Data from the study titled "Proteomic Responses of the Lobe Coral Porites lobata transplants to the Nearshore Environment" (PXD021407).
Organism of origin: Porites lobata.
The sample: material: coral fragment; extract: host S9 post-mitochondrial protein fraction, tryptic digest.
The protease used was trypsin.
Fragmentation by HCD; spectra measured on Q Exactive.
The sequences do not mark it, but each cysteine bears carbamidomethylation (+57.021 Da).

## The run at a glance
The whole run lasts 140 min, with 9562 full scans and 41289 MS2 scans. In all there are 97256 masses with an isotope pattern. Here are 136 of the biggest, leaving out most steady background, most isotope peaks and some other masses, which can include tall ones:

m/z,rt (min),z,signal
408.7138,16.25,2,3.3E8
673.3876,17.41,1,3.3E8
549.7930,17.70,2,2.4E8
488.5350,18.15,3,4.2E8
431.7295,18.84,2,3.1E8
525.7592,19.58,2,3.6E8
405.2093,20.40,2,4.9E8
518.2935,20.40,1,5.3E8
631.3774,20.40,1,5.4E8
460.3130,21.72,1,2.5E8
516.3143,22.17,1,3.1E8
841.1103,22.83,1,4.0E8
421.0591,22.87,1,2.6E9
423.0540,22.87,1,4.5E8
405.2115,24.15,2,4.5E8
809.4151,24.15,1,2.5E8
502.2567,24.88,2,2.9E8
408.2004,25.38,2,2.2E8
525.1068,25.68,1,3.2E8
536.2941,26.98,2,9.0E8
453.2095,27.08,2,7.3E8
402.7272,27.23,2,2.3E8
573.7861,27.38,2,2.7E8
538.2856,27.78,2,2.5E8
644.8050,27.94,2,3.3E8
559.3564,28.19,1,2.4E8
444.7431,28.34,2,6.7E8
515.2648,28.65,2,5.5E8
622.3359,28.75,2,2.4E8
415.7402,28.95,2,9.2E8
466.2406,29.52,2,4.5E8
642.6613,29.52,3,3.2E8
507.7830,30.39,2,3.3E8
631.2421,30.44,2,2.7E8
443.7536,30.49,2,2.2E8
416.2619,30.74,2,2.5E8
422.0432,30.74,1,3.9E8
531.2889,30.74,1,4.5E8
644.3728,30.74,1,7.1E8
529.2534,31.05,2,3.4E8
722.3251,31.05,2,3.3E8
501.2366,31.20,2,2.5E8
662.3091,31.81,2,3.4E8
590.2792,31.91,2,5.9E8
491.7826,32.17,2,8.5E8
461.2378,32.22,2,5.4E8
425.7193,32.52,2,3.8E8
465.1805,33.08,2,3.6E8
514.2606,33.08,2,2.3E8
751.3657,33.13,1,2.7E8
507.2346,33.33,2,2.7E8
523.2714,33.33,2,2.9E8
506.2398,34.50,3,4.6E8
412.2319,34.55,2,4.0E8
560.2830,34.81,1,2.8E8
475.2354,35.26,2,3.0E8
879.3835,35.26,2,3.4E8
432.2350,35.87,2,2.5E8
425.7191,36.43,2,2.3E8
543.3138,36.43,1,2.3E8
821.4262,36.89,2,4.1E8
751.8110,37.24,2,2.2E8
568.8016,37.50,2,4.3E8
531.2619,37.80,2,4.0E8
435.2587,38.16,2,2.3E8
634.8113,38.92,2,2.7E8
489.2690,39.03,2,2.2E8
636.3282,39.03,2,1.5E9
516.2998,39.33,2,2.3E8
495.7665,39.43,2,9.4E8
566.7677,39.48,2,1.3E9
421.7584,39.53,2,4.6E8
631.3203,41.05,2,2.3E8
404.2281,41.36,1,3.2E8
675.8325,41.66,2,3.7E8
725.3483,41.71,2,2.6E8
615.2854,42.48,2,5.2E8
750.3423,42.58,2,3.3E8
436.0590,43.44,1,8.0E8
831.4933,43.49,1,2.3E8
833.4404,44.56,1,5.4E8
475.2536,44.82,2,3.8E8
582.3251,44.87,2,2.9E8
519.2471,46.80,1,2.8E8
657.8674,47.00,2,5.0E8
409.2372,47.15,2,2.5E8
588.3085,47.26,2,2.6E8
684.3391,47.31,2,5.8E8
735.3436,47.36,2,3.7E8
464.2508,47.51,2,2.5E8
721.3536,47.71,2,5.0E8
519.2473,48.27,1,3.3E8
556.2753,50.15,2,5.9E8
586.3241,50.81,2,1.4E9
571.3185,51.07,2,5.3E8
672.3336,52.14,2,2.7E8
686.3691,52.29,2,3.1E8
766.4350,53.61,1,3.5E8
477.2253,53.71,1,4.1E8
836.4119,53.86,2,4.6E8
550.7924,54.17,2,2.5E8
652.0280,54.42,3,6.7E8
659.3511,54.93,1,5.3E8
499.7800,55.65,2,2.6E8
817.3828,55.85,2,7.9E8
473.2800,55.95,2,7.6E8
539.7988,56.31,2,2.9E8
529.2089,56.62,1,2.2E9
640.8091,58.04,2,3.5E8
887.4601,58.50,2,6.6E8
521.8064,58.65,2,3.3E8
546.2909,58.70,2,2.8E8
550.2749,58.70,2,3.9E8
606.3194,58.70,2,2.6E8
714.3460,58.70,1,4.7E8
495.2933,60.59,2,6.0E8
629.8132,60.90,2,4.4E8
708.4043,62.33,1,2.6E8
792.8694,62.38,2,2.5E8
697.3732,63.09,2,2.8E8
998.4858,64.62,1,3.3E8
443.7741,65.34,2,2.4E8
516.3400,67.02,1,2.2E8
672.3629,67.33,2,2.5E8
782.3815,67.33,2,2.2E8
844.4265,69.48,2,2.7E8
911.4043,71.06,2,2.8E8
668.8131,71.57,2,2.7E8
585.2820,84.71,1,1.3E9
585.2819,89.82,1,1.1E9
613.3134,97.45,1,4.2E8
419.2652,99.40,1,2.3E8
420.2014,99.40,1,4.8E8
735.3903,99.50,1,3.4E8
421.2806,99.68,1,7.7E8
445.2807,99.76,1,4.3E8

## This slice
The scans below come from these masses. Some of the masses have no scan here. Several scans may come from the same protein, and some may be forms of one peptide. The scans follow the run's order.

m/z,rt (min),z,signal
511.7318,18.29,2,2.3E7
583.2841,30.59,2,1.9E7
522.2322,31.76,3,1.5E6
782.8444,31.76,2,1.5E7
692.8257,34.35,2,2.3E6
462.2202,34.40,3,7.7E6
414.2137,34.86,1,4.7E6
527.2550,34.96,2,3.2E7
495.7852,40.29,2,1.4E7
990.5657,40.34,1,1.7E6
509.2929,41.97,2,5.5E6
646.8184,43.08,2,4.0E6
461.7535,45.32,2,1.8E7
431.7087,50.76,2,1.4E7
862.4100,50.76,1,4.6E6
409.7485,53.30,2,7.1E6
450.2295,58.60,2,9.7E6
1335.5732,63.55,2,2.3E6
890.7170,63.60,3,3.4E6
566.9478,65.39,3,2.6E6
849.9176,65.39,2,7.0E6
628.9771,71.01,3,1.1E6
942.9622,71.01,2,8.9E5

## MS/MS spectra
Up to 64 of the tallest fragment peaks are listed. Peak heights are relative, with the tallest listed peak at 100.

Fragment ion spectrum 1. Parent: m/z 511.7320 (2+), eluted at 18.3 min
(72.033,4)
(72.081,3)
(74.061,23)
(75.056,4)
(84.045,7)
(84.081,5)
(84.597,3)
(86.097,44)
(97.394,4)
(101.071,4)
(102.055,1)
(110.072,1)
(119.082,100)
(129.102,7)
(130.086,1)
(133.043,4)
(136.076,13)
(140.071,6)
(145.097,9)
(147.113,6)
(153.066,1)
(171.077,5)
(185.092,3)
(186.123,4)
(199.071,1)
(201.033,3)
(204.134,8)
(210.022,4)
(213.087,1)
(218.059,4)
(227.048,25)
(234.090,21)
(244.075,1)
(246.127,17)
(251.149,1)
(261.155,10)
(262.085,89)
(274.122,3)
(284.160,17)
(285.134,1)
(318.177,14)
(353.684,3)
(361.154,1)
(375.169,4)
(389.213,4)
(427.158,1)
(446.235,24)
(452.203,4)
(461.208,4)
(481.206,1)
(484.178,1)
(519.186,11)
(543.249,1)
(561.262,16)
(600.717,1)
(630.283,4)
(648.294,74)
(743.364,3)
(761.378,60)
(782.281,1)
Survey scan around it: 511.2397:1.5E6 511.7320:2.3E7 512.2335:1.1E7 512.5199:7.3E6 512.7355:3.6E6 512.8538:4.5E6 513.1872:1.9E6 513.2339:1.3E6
Peaks accounted for: 147.113 is y1; 204.134 is y2; 261.155 is y3; 318.177 is y4; 389.213 is y5; 446.235 is y6; 561.262 is y7; 648.294 is y8; 761.378 is y9; 461.208 is y10 2+; 262.085 is b2; 375.169 is b3; 129.102 is y1-H2O; 130.086 is y1-NH3; 186.123 is y2-H2O; 543.249 is y7-H2O; 630.283 is y8-H2O; 743.364 is y9-H2O; 452.203 is y10-H2O 2+; 244.075 is b2-H2O; 74.061 is a1; 234.090 is a2; 246.127 is CI-CO internal; 274.122 is CI internal; 361.154 is CIS internal; 84.081 is immonium K-NH3; 86.097 is immonium L/I; 133.043 is immonium C(cam)
Possible identities:
1. TCISDGAGGGK [99%]
From: Sushi, von Willebrand factor type A, EGF and pentraxin domain-containing protein 1 (PLOB_00031177, A0ABN8MTQ9)

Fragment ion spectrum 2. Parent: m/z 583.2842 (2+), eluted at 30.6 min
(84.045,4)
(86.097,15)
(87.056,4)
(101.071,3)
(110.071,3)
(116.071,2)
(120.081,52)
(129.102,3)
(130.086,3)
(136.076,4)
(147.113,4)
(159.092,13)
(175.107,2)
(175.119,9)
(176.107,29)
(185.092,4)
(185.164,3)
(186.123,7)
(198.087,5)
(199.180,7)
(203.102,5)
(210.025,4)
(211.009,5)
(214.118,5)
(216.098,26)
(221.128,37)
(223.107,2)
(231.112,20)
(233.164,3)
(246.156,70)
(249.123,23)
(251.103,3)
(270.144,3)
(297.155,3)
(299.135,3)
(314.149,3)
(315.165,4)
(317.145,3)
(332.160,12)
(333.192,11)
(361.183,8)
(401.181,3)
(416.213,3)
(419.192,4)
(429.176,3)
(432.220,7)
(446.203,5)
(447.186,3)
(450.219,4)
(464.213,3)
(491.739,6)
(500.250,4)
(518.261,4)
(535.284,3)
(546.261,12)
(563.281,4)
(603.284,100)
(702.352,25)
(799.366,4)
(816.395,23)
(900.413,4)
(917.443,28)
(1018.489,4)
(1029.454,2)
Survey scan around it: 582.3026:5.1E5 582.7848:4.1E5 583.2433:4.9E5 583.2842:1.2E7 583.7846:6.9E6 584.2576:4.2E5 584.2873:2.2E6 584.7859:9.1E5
Peaks accounted for: 175.119 is y1; 246.156 is y2; 361.183 is y3; 432.220 is y4; 546.261 is y5; 603.284 is y6; 702.352 is y7; 816.395 is y8; 917.443 is y9; 1018.489 is y10; 249.123 is b2; 464.213 is b4; 563.281 is b5; 799.366 is y8-NH3; 900.413 is y9-NH3; 450.219 is y9-H2O 2+; 231.112 is b2-H2O; 332.160 is b3-H2O; 446.203 is b4-H2O; 447.186 is b4-NH3; 221.128 is a2; 535.284 is a5; 175.107 is TT-CO internal; 185.092 is TT-H2O internal; 186.123 is NV-CO internal; 198.087 is TN-H2O internal; 203.102 is TT internal; 214.118 is NV internal; 216.098 is TN internal; 297.155 is TNV-H2O internal; 299.135 is TTN-H2O internal; 315.165 is TNV internal; 317.145 is TTN internal; 416.213 is TTNV internal; 87.056 is immonium N; 120.081 is immonium F
Possible identities:
1. FTTNVGNADAR [99%]
From: Sushi, von Willebrand factor type A, EGF and pentraxin domain-containing protein 1 (PLOB_00031177, A0ABN8MTQ9)

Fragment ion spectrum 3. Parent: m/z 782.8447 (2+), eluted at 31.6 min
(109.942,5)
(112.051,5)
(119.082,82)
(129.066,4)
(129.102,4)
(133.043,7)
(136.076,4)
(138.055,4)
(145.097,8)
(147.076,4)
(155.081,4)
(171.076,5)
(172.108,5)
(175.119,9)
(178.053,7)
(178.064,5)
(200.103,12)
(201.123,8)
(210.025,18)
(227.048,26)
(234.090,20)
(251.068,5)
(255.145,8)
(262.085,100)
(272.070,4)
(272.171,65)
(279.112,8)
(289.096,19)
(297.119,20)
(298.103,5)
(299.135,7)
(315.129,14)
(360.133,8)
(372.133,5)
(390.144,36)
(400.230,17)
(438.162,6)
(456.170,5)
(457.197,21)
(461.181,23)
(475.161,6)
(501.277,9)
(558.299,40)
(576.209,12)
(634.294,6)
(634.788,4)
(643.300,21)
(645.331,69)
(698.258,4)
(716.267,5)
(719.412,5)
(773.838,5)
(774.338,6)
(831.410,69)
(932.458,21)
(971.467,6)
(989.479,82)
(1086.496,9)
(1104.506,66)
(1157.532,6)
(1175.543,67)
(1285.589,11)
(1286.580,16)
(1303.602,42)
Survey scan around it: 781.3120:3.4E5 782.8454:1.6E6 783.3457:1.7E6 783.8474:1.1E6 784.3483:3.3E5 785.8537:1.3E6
Peaks accounted for: 175.119 is y1; 272.171 is y2; 400.230 is y3; 501.277 is y4; 558.299 is y5; 645.331 is y6; 831.410 is y7; 932.458 is y8; 989.479 is y9; 1104.506 is y10; 1175.543 is y11; 1303.602 is y12; 262.085 is b2; 390.144 is b3; 461.181 is b4; 576.209 is b5; 255.145 is y2-NH3; 971.467 is y9-H2O; 1086.496 is y10-H2O; 1157.532 is y11-H2O; 1285.589 is y12-H2O; 1286.580 is y12-NH3; 643.300 is y12-H2O 2+; 372.133 is b3-H2O; 716.267 is b7-H2O; 234.090 is a2; 773.838 is prec-H2O 2+; 172.108 is QA-CO internal; 200.103 is QA internal; 289.096 is CQ internal; 315.129 is QAD internal; 360.133 is CQA internal; 475.161 is CQAD internal; 133.043 is immonium C(cam); 774.338 is prec-H2O 2+ isotope
Possible identities:
1. TCQADGTWSGTQPR [99%]
From: Sushi, von Willebrand factor type A, EGF and pentraxin domain-containing protein 1 (PLOB_00031177, A0ABN8MTQ9)

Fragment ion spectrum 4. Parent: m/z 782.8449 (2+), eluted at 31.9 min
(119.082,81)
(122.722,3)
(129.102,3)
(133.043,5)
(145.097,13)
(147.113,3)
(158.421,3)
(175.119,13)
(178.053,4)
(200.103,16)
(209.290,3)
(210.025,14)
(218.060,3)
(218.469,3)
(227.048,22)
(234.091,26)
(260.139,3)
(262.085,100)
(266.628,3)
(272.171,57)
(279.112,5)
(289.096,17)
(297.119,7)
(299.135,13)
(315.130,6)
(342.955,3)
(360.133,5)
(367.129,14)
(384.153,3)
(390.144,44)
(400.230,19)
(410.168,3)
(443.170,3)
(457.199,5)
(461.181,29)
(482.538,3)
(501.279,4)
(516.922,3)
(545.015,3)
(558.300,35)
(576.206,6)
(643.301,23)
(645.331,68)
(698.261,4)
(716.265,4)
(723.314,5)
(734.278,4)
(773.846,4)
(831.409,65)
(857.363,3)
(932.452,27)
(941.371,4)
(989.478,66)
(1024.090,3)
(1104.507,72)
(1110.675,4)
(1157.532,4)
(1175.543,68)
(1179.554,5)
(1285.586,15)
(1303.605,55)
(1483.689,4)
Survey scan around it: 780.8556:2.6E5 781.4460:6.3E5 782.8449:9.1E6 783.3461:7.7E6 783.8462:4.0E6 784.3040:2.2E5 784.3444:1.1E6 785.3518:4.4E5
The same precursor as scan 3 and at about the same time. The peaks in common include scan 3's y5, y6, y7, y8, y9, y10, y11 and y12.
Peaks accounted for: 175.119 is y1; 272.171 is y2; 400.230 is y3; 501.279 is y4; 558.300 is y5; 645.331 is y6; 831.409 is y7; 932.452 is y8; 989.478 is y9; 1104.507 is y10; 1175.543 is y11; 1303.605 is y12; 262.085 is b2; 390.144 is b3; 461.181 is b4; 576.206 is b5; 734.278 is b7; 1157.532 is y11-H2O; 1285.586 is y12-H2O; 643.301 is y12-H2O 2+; 723.314 is y13-H2O 2+; 443.170 is b4-H2O; 716.265 is b7-H2O; 234.091 is a2; 200.103 is QA internal; 289.096 is CQ internal; 315.130 is QAD internal; 360.133 is CQA internal; 133.043 is immonium C(cam)
Possible identities:
1. TCQADGTWSGTQPR [99%]
From: Sushi, von Willebrand factor type A, EGF and pentraxin domain-containing protein 1 (PLOB_00031177, A0ABN8MTQ9)

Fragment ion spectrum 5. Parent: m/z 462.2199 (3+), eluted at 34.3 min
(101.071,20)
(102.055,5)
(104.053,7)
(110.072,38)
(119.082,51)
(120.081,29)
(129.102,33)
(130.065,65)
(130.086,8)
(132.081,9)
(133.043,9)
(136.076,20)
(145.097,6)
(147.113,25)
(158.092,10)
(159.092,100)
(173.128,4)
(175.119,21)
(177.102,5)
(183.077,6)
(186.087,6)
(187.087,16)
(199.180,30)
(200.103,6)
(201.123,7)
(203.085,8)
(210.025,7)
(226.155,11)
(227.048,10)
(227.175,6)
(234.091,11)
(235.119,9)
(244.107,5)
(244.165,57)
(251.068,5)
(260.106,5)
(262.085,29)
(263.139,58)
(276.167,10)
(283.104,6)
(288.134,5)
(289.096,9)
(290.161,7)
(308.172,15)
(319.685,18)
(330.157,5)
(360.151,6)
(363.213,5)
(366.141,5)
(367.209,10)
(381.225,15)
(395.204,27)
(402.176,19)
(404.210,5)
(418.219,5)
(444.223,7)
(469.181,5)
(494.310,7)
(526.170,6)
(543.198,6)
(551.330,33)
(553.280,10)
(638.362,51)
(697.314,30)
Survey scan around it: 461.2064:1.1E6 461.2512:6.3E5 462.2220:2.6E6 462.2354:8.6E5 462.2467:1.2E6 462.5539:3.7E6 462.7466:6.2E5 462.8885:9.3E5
Peaks accounted for: 147.113 is y1; 244.165 is y2; 381.225 is y3; 494.310 is y4; 551.330 is y5; 276.167 is y5 2+; 638.362 is y6; 319.685 is y6 2+; 262.085 is b2; 129.102 is y1-H2O; 130.086 is y1-NH3; 226.155 is y2-H2O; 363.213 is y3-H2O; 404.210 is y7-NH3 2+; 553.280 is y11-H2O 2+; 543.198 is b6-H2O; 234.091 is a2; 308.172 is GIH internal; 395.204 is SGIH internal; 444.223 is WSGI internal; 101.071 is immonium Q; 110.072 is immonium H; 133.043 is immonium C(cam); 159.092 is immonium W
Possible identities:
1. TCQGGGWSGIHPK [99%]
From: Sushi, von Willebrand factor type A, EGF and pentraxin domain-containing protein 1 (PLOB_00031177, A0ABN8MTQ9)

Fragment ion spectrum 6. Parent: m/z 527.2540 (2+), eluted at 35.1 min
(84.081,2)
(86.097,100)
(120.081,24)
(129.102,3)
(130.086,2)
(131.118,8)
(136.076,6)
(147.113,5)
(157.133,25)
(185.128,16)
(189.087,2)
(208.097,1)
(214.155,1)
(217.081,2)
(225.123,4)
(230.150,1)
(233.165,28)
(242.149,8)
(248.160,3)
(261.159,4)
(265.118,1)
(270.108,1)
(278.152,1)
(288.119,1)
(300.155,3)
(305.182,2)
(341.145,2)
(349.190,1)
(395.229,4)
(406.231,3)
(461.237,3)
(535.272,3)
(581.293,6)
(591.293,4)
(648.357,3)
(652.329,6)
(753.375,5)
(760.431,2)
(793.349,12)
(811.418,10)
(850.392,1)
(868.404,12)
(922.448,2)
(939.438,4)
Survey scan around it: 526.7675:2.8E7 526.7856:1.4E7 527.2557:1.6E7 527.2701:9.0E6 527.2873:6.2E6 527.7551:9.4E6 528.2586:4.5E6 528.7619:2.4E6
Peaks accounted for: 147.113 is y1; 278.152 is y2; 349.190 is y3; 591.293 is y6; 793.349 is y8; 261.159 is b2; 129.102 is y1-H2O; 130.086 is y1-NH3; 233.165 is a2; 84.081 is immonium K-NH3; 86.097 is immonium L/I; 120.081 is immonium F
Possible identities:
1. FISDGANAMK [60%]
From: Sushi, von Willebrand factor type A, EGF and pentraxin domain-containing protein 1 (PLOB_00031177, A0ABN8MTQ9), if the peptide is right

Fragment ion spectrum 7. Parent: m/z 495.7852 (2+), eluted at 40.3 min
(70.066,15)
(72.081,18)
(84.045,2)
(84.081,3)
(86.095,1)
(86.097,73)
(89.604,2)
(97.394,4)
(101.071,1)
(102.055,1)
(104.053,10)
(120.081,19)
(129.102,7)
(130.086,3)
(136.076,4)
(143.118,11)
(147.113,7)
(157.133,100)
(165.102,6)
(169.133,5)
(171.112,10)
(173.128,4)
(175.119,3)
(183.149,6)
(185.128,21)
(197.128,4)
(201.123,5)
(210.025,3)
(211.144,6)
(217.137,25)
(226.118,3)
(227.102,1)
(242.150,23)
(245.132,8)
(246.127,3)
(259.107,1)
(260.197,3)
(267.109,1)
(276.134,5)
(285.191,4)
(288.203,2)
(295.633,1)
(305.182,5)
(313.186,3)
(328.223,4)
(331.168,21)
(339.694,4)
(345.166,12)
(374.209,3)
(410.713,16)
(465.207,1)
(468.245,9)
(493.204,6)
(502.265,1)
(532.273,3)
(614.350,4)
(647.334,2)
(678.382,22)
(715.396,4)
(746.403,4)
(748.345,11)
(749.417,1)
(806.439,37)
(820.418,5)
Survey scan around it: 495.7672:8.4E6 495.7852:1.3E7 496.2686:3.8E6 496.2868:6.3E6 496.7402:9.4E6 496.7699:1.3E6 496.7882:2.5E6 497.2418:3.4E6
Peaks accounted for: 147.113 is y1; 305.182 is y3; 468.245 is y4; 678.382 is y6; 339.694 is y6 2+; 749.417 is y7; 806.439 is y8; 185.128 is b2; 242.150 is b3; 313.186 is b4; 129.102 is y1-H2O; 130.086 is y1-NH3; 157.133 is a2; 285.191 is a4; 143.118 is IG-CO internal; 171.112 is IG internal; 183.149 is PI-CO internal; 211.144 is PI internal; 226.118 is GAP internal; 374.209 is PIY internal; 532.273 is PIYGT internal; 70.066 is immonium P; 84.081 is immonium K-NH3; 86.097 is immonium L/I; 136.076 is immonium Y
Possible identities:
1. AIGAPIYGTK [99%]
From: Sushi, von Willebrand factor type A, EGF and pentraxin domain-containing protein 1 (PLOB_00031177, A0ABN8MTQ9)

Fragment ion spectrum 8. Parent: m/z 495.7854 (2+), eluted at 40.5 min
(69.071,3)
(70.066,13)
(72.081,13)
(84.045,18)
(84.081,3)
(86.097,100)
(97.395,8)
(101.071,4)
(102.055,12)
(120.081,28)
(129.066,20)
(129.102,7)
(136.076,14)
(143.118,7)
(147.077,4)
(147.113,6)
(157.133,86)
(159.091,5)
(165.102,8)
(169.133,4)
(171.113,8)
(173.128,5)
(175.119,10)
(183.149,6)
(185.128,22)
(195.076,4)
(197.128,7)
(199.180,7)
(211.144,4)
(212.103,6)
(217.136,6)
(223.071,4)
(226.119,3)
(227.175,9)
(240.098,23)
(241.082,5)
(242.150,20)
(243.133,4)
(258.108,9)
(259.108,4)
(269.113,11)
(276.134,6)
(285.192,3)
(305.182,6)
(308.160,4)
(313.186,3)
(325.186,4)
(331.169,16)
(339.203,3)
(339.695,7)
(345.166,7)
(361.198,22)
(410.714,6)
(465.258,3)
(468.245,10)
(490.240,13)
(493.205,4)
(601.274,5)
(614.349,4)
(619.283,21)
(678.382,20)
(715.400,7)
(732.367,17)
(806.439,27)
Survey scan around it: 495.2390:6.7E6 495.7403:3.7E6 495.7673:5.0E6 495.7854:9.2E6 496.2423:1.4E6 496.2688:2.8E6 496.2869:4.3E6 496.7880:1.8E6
The same precursor as scan 7 and at about the same time. Shared peaks include that scan's b3, b4, y1, y3, y4, y6, y6 2+ and y8.
Peaks accounted for: 147.113 is y1; 305.182 is y3; 468.245 is y4; 678.382 is y6; 339.695 is y6 2+; 806.439 is y8; 185.128 is b2; 242.150 is b3; 313.186 is b4; 129.102 is y1-H2O; 157.133 is a2; 285.192 is a4; 101.071 is GA-CO internal; 129.066 is GA internal; 143.118 is IG-CO internal; 171.113 is IG internal; 183.149 is PI-CO internal; 211.144 is PI internal; 226.119 is GAP internal; 339.203 is IGAP internal; 70.066 is immonium P; 84.081 is immonium K-NH3; 86.097 is immonium L/I; 136.076 is immonium Y
Possible identities:
1. AIGAPIYGTK [99%]
From: Sushi, von Willebrand factor type A, EGF and pentraxin domain-containing protein 1 (PLOB_00031177, A0ABN8MTQ9)

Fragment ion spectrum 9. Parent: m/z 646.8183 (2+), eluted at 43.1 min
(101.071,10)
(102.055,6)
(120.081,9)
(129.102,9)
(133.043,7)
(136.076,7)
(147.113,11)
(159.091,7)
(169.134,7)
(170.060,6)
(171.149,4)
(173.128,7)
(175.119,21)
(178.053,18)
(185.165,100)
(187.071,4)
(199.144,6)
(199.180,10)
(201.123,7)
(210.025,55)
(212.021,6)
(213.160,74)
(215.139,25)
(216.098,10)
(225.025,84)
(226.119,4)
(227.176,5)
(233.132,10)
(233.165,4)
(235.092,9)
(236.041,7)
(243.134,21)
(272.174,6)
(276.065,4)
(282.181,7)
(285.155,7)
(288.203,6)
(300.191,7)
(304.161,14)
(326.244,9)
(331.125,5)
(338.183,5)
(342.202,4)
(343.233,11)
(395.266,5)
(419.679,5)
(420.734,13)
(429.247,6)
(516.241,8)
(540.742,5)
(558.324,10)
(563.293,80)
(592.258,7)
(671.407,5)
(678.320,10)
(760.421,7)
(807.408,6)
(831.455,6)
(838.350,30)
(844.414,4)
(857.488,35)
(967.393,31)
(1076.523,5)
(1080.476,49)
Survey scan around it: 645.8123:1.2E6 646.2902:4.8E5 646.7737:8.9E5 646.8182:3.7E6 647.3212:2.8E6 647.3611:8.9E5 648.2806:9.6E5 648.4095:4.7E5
Peaks accounted for: 175.119 is y1; 338.183 is y2; 563.293 is y4; 678.320 is y5; 838.350 is y6; 419.679 is y6 2+; 967.393 is y7; 1080.476 is y8; 540.742 is y8 2+; 213.160 is b2; 326.244 is b3; 185.165 is a2; 199.180 is IL-CO internal; 215.139 is LE-CO internal; 226.119 is PQ internal; 227.176 is IL internal; 243.134 is LE internal; 276.065 is CD internal; 101.071 is immonium Q; 102.055 is immonium E; 133.043 is immonium C(cam); 136.076 is immonium Y
Possible identities:
1. VILECDPQYR [99%]
From: Sushi, von Willebrand factor type A, EGF and pentraxin domain-containing protein 1 (PLOB_00031177, A0ABN8MTQ9)

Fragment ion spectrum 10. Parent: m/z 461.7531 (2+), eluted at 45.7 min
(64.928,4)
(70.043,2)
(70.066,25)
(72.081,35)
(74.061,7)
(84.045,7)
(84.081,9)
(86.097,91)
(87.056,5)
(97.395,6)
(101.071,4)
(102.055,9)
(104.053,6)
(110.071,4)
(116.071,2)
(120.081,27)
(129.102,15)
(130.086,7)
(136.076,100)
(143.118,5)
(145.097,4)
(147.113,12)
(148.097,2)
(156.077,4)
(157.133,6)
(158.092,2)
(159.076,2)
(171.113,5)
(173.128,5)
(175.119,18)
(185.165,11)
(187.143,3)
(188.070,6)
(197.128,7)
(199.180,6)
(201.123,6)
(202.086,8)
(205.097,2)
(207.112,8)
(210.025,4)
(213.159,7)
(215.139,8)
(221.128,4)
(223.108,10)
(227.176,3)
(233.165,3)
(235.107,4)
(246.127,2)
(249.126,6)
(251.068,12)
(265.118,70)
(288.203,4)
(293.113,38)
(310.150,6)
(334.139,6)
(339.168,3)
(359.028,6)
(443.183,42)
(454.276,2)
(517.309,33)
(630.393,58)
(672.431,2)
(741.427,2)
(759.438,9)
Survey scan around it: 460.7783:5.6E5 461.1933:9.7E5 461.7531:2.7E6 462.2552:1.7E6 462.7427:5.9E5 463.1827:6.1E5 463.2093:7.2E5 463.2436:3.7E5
Peaks accounted for: 175.119 is y1; 288.203 is y2; 517.309 is y5; 630.393 is y6; 759.438 is y7; 293.113 is b2; 158.092 is y1-NH3; 741.427 is y7-H2O; 265.118 is a2; 143.118 is LG-CO internal; 171.113 is LG internal; 187.143 is TL-CO internal; 197.128 is TL-H2O internal; 215.139 is TL internal; 74.061 is immonium T; 84.045 is immonium E-H2O; 86.097 is immonium L/I; 102.055 is immonium E; 136.076 is immonium Y
Possible identities:
1. YELGATLR [80%]
From: Sushi, von Willebrand factor type A, EGF and pentraxin domain-containing protein 1 (PLOB_00031177, A0ABN8MTQ9), if the peptide is right

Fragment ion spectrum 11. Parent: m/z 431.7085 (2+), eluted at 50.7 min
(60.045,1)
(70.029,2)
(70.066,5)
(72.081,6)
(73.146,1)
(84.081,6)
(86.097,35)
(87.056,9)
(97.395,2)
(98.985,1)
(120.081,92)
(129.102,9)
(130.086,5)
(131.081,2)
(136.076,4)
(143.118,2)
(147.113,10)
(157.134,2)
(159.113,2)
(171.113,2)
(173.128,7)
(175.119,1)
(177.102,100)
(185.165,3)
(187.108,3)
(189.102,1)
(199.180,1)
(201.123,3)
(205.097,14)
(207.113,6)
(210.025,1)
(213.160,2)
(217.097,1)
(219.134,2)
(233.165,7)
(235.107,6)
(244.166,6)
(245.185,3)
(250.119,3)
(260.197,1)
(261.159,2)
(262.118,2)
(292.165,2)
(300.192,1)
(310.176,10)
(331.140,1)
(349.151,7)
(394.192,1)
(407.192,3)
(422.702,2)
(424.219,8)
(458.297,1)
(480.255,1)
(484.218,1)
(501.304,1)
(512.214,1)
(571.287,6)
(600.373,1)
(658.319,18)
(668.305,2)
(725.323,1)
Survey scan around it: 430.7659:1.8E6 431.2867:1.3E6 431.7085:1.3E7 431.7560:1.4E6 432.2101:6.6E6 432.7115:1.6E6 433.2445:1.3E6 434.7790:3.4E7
Peaks accounted for: 147.113 is y1; 310.176 is y2; 424.219 is y3; 571.287 is y4; 658.319 is y5; 205.097 is b2; 129.102 is y1-H2O; 130.086 is y1-NH3; 292.165 is y2-H2O; 407.192 is y3-NH3; 394.192 is y6-H2O 2+; 177.102 is a2; 422.702 is prec-H2O 2+; 207.113 is FS-CO internal; 217.097 is FS-H2O internal; 235.107 is FS internal; 262.118 is FN internal; 331.140 is SFN-H2O internal; 349.151 is SFN internal; 512.214 is SFNY internal; 60.045 is immonium S; 84.081 is immonium K-NH3; 87.056 is immonium N; 120.081 is immonium F; 136.076 is immonium Y
Possible identities:
1. GFSFNYK [85%]
From: Sushi, von Willebrand factor type A, EGF and pentraxin domain-containing protein 1 (PLOB_00031177, A0ABN8MTQ9)

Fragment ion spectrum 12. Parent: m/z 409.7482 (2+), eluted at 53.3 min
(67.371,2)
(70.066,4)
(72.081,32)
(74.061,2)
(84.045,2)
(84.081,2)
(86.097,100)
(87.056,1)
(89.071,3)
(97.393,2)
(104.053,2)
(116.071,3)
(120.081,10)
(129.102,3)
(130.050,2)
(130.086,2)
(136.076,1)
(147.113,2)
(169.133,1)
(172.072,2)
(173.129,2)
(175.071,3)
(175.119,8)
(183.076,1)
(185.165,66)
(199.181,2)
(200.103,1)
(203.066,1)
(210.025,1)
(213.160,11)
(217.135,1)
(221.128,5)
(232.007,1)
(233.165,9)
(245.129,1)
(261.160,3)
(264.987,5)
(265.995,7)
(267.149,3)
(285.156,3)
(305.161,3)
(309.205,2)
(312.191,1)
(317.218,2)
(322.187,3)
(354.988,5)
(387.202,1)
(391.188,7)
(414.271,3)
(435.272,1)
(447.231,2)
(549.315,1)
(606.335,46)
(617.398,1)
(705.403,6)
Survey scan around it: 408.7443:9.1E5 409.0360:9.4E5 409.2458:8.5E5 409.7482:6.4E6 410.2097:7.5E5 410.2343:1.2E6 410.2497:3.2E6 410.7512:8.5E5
Peaks accounted for: 175.119 is y1; 322.187 is y2; 435.272 is y3; 549.315 is y4; 606.335 is y5; 705.403 is y6; 213.160 is b2; 305.161 is y2-NH3; 185.165 is a2; 172.072 is GN internal; 233.165 is LF-CO internal; 261.160 is LF internal; 285.156 is GNL internal; 72.081 is immonium V; 86.097 is immonium L/I; 87.056 is immonium N; 120.081 is immonium F
Possible identities:
1. LVGNLFR [99%]
From: Sushi, von Willebrand factor type A, EGF and pentraxin domain-containing protein 1 (PLOB_00031177, A0ABN8MTQ9)

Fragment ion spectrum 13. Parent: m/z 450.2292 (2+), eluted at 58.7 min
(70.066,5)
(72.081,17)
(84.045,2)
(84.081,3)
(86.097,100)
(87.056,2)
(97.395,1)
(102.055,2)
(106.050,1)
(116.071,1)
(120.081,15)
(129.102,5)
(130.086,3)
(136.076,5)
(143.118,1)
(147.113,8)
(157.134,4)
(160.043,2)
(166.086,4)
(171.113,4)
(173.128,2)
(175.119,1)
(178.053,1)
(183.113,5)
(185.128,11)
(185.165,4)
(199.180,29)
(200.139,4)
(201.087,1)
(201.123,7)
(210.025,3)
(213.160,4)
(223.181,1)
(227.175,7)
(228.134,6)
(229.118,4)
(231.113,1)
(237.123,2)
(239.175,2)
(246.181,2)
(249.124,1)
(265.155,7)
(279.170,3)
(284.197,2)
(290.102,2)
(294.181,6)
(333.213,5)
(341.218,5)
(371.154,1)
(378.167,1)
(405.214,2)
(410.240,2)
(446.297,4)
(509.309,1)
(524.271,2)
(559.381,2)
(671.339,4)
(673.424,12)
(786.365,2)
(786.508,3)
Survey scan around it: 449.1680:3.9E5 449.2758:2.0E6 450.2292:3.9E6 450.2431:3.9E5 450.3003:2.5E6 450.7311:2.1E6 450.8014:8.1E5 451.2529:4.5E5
Peaks accounted for: 147.113 is y1; 294.181 is y2; 524.271 is y4; 671.339 is y5; 786.365 is y6; 229.118 is b2; 129.102 is y1-H2O; 130.086 is y1-NH3; 405.214 is y3-H2O; 201.123 is a2; 231.113 is FT-H2O internal; 249.124 is FT internal; 378.167 is FTE internal; 84.045 is immonium E-H2O; 84.081 is immonium K-NH3; 86.097 is immonium L/I; 102.055 is immonium E; 120.081 is immonium F
Possible identities:
1. LDFTEFK [95%]
From: Sushi, von Willebrand factor type A, EGF and pentraxin domain-containing protein 1 (PLOB_00031177, A0ABN8MTQ9)

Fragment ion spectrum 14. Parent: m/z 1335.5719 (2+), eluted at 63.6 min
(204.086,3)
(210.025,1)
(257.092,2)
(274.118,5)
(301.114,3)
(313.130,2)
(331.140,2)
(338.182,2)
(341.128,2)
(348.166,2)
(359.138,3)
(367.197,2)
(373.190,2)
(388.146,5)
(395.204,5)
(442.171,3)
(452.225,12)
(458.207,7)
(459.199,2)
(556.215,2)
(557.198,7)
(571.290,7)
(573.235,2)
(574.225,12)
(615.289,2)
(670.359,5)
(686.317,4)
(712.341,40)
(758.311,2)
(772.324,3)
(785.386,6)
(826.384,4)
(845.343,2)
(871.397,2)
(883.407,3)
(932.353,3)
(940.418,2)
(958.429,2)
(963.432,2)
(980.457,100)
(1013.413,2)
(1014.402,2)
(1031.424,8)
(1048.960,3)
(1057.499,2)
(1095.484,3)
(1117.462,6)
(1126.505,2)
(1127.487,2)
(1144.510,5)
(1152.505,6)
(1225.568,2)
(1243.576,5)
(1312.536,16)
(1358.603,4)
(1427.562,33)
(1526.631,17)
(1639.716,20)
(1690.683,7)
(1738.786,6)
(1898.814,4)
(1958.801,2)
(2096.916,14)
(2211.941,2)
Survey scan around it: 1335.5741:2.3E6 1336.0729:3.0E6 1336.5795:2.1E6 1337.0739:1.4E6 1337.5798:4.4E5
Peaks accounted for: 338.182 is y2; 395.204 is y3; 452.225 is y4; 615.289 is y5; 712.341 is y6; 826.384 is y7; 883.407 is y8; 980.457 is y9; 1095.484 is y10; 1152.505 is y11; 1312.536 is y12; 1427.562 is y13; 1526.631 is y14; 1639.716 is y15; 1738.786 is y16; 1898.814 is y17; 2096.916 is y19; 1048.960 is y19 2+; 2211.941 is y20; 274.118 is b2; 331.140 is b3; 459.199 is b4; 574.225 is b5; 772.324 is b7; 932.353 is b8; 1031.424 is b9; 1144.510 is b10; 1243.576 is b11; 1358.603 is b12; 1690.683 is b15; 1958.801 is b18; 963.432 is y9-NH3; 313.130 is b3-H2O; 442.171 is b4-NH3; 556.215 is b5-H2O; 557.198 is b5-NH3; 1013.413 is b9-H2O; 1014.402 is b9-NH3; 1126.505 is b10-H2O; 1127.487 is b10-NH3; 1225.568 is b11-H2O; 301.114 is GQD internal; 341.128 is PTC-H2O internal; 359.138 is PTC internal; 373.190 is CVL internal; 388.146 is SGQD internal; 458.207 is PTCV internal; 571.290 is PTCVL internal; 670.359 is PTCVLV internal
Possible identities:
1. WSGQDPTCVLVDCGDPGNPYGGYR [99%]
From: Sushi, von Willebrand factor type A, EGF and pentraxin domain-containing protein 1 (PLOB_00031177, A0ABN8MTQ9)

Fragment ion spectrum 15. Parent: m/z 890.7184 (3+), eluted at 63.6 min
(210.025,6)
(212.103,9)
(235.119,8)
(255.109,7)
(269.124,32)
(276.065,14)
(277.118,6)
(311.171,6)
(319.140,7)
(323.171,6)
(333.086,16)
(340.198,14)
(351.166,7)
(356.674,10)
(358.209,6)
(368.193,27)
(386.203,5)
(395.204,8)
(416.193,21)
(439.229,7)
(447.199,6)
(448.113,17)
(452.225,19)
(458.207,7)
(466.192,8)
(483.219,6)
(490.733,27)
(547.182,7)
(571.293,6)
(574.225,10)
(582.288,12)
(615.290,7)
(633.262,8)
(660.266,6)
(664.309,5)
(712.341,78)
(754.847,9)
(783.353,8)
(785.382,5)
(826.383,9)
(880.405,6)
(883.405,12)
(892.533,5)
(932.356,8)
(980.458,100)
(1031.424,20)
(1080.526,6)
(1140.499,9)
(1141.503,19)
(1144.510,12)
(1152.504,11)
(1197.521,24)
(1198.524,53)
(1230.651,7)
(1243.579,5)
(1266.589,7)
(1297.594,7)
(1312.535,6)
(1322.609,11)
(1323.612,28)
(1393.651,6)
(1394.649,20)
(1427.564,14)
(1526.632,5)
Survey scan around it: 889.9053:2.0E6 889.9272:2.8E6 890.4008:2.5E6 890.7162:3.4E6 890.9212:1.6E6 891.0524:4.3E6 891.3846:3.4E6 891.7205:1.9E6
The same neutral mass as scan 14, in a different charge state and at about the same time. Shared peaks include that scan's y6, y7, y8, y9, y11, y12, y13 and y14.
Peaks accounted for: 395.204 is y3; 452.225 is y4; 615.290 is y5; 712.341 is y6; 356.674 is y6 2+; 826.383 is y7; 883.405 is y8; 980.458 is y9; 490.733 is y9 2+; 1152.504 is y11; 1312.535 is y12; 1427.564 is y13; 1526.632 is y14; 574.225 is b5; 932.356 is b8; 1031.424 is b9; 1144.510 is b10; 1243.579 is b11; 212.103 is NP internal; 269.124 is PGN internal; 276.065 is DC internal; 333.086 is DCG internal; 448.113 is DCGD internal; 458.207 is PTCV internal; 571.293 is PTCVL internal
Possible identities:
1. WSGQDPTCVLVDCGDPGNPYGGYR [99%]
From: Sushi, von Willebrand factor type A, EGF and pentraxin domain-containing protein 1 (PLOB_00031177, A0ABN8MTQ9)

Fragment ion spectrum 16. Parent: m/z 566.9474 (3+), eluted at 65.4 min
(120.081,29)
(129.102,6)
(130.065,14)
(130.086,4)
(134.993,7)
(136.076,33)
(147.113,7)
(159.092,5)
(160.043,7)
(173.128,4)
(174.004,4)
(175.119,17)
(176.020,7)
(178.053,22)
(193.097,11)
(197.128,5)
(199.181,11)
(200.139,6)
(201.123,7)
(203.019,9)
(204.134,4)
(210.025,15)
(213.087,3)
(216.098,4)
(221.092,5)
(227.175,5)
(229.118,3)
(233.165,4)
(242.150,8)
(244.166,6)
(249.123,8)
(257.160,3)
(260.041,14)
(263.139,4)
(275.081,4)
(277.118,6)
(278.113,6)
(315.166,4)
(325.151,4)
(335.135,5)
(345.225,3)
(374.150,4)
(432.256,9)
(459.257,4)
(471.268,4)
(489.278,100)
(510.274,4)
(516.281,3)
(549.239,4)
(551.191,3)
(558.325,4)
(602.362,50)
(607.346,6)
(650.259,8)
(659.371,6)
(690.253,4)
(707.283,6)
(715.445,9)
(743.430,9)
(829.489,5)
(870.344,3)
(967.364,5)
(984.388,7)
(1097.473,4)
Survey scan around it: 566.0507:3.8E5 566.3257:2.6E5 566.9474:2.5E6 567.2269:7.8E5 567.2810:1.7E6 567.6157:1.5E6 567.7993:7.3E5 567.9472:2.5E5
Peaks accounted for: 175.119 is y1; 345.225 is y3; 432.256 is y4; 489.278 is y5; 602.362 is y6; 715.445 is y7; 829.489 is y8; 277.118 is b2; 551.191 is b4; 650.259 is b5; 707.283 is b6; 870.344 is b7; 984.388 is b8; 1097.473 is b9; 257.160 is y2-NH3; 471.268 is y5-H2O; 516.281 is y10-H2O 2+; 690.253 is b6-NH3; 967.364 is b8-NH3; 249.123 is a2; 193.097 is GY-CO internal; 199.181 is LI-CO internal; 216.098 is GSA internal; 221.092 is GY internal; 227.175 is LI internal; 275.081 is CN internal; 278.113 is YN internal; 315.166 is GSAV internal; 335.135 is GYN internal; 374.150 is CNV internal; 120.081 is immonium F; 136.076 is immonium Y
Possible identities:
1. FECNVGYNLIGSAVR [99%]
From: Sushi, von Willebrand factor type A, EGF and pentraxin domain-containing protein 1 (PLOB_00031177, A0ABN8MTQ9)

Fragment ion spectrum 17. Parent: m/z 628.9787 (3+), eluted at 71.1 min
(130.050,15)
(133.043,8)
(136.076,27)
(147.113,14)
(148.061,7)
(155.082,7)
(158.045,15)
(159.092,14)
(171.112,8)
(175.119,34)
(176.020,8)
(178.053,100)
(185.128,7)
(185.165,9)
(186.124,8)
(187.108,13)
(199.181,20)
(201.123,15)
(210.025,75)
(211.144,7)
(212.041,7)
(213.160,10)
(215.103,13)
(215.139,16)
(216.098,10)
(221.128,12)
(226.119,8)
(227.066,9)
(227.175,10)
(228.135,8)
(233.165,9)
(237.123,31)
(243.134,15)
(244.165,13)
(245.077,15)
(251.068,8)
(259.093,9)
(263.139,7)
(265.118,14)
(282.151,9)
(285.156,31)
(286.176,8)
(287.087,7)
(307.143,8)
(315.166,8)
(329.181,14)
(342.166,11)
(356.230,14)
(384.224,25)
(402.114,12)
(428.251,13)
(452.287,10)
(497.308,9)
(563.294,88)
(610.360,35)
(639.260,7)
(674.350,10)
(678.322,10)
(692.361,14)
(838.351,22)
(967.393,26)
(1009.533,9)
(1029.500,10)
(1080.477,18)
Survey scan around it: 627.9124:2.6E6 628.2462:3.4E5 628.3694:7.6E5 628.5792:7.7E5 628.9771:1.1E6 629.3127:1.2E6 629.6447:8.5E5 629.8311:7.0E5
Compared with scan 9, this peptide measures about 592.29 Da heavier. Recurring here: that scan's y1, y4, y5, y6, y7 and y8.
Peaks accounted for: 175.119 is y1; 563.294 is y4; 282.151 is y4 2+; 678.322 is y5; 838.351 is y6; 967.393 is y7; 1080.477 is y8; 265.118 is b2; 692.361 is b6; 674.350 is b6-H2O; 237.123 is a2; 315.166 is SQV internal; 329.181 is LSQ internal; 428.251 is LSQV internal; 133.043 is immonium C(cam); 136.076 is immonium Y
Possible identities:
1. TYLSQVILECDPQYR [99%]
From: Sushi, von Willebrand factor type A, EGF and pentraxin domain-containing protein 1 (PLOB_00031177, A0ABN8MTQ9)

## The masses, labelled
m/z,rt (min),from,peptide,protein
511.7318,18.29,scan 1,TCISDGAGGGK,"Sushi, von Willebrand factor type A, EGF and pentraxin domain-containing protein 1 (A0ABN8MTQ9)"
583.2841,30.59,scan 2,FTTNVGNADAR,"Sushi, von Willebrand factor type A, EGF and pentraxin domain-containing protein 1 (A0ABN8MTQ9)"
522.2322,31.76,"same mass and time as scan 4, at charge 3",TCQADGTWSGTQPR,"Sushi, von Willebrand factor type A, EGF and pentraxin domain-containing protein 1 (A0ABN8MTQ9)"
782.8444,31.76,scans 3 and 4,TCQADGTWSGTQPR,"Sushi, von Willebrand factor type A, EGF and pentraxin domain-containing protein 1 (A0ABN8MTQ9)"
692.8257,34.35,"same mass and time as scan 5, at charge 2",TCQGGGWSGIHPK,"Sushi, von Willebrand factor type A, EGF and pentraxin domain-containing protein 1 (A0ABN8MTQ9)"
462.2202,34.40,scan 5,TCQGGGWSGIHPK,"Sushi, von Willebrand factor type A, EGF and pentraxin domain-containing protein 1 (A0ABN8MTQ9)"
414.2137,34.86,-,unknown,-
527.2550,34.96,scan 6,FISDGANAMK (uncertain),"Sushi, von Willebrand factor type A, EGF and pentraxin domain-containing protein 1 (A0ABN8MTQ9), if the peptide is right"
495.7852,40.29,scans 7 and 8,AIGAPIYGTK,"Sushi, von Willebrand factor type A, EGF and pentraxin domain-containing protein 1 (A0ABN8MTQ9)"
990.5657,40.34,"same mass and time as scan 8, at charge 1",AIGAPIYGTK,"Sushi, von Willebrand factor type A, EGF and pentraxin domain-containing protein 1 (A0ABN8MTQ9)"
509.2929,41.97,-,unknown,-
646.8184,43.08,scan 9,VILECDPQYR,"Sushi, von Willebrand factor type A, EGF and pentraxin domain-containing protein 1 (A0ABN8MTQ9)"
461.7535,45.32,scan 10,YELGATLR (uncertain),"Sushi, von Willebrand factor type A, EGF and pentraxin domain-containing protein 1 (A0ABN8MTQ9), if the peptide is right"
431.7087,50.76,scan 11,GFSFNYK,"Sushi, von Willebrand factor type A, EGF and pentraxin domain-containing protein 1 (A0ABN8MTQ9)"
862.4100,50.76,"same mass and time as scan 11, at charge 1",GFSFNYK,"Sushi, von Willebrand factor type A, EGF and pentraxin domain-containing protein 1 (A0ABN8MTQ9)"
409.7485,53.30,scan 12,LVGNLFR,"Sushi, von Willebrand factor type A, EGF and pentraxin domain-containing protein 1 (A0ABN8MTQ9)"
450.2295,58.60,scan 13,LDFTEFK,"Sushi, von Willebrand factor type A, EGF and pentraxin domain-containing protein 1 (A0ABN8MTQ9)"
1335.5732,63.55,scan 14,WSGQDPTCVLVDCGDPGNPYGGYR,"Sushi, von Willebrand factor type A, EGF and pentraxin domain-containing protein 1 (A0ABN8MTQ9)"
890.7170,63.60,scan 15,WSGQDPTCVLVDCGDPGNPYGGYR,"Sushi, von Willebrand factor type A, EGF and pentraxin domain-containing protein 1 (A0ABN8MTQ9)"
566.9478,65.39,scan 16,FECNVGYNLIGSAVR,"Sushi, von Willebrand factor type A, EGF and pentraxin domain-containing protein 1 (A0ABN8MTQ9)"
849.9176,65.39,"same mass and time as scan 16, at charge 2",FECNVGYNLIGSAVR,"Sushi, von Willebrand factor type A, EGF and pentraxin domain-containing protein 1 (A0ABN8MTQ9)"
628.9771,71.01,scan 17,TYLSQVILECDPQYR,"Sushi, von Willebrand factor type A, EGF and pentraxin domain-containing protein 1 (A0ABN8MTQ9)"
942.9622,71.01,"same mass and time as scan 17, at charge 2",TYLSQVILECDPQYR,"Sushi, von Willebrand factor type A, EGF and pentraxin domain-containing protein 1 (A0ABN8MTQ9)"

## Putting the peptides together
- Scans 1, 2, 3, 4, 5, 7, 8, 9, 11, 12, 13, 14, 15, 16 and 17: 12 peptides of Sushi, von Willebrand factor type A, EGF and pentraxin domain-containing protein 1 (PLOB_00031177, A0ABN8MTQ9). These scans cover residues 1937-1946, 1974-1986, 2217-2230, 2277-2311, 2383-2397, 2434-2455, 2515-2521, 2575-2581 and 2676-2686 of its 2709 residues. Scans 6 and 10 may belong here too.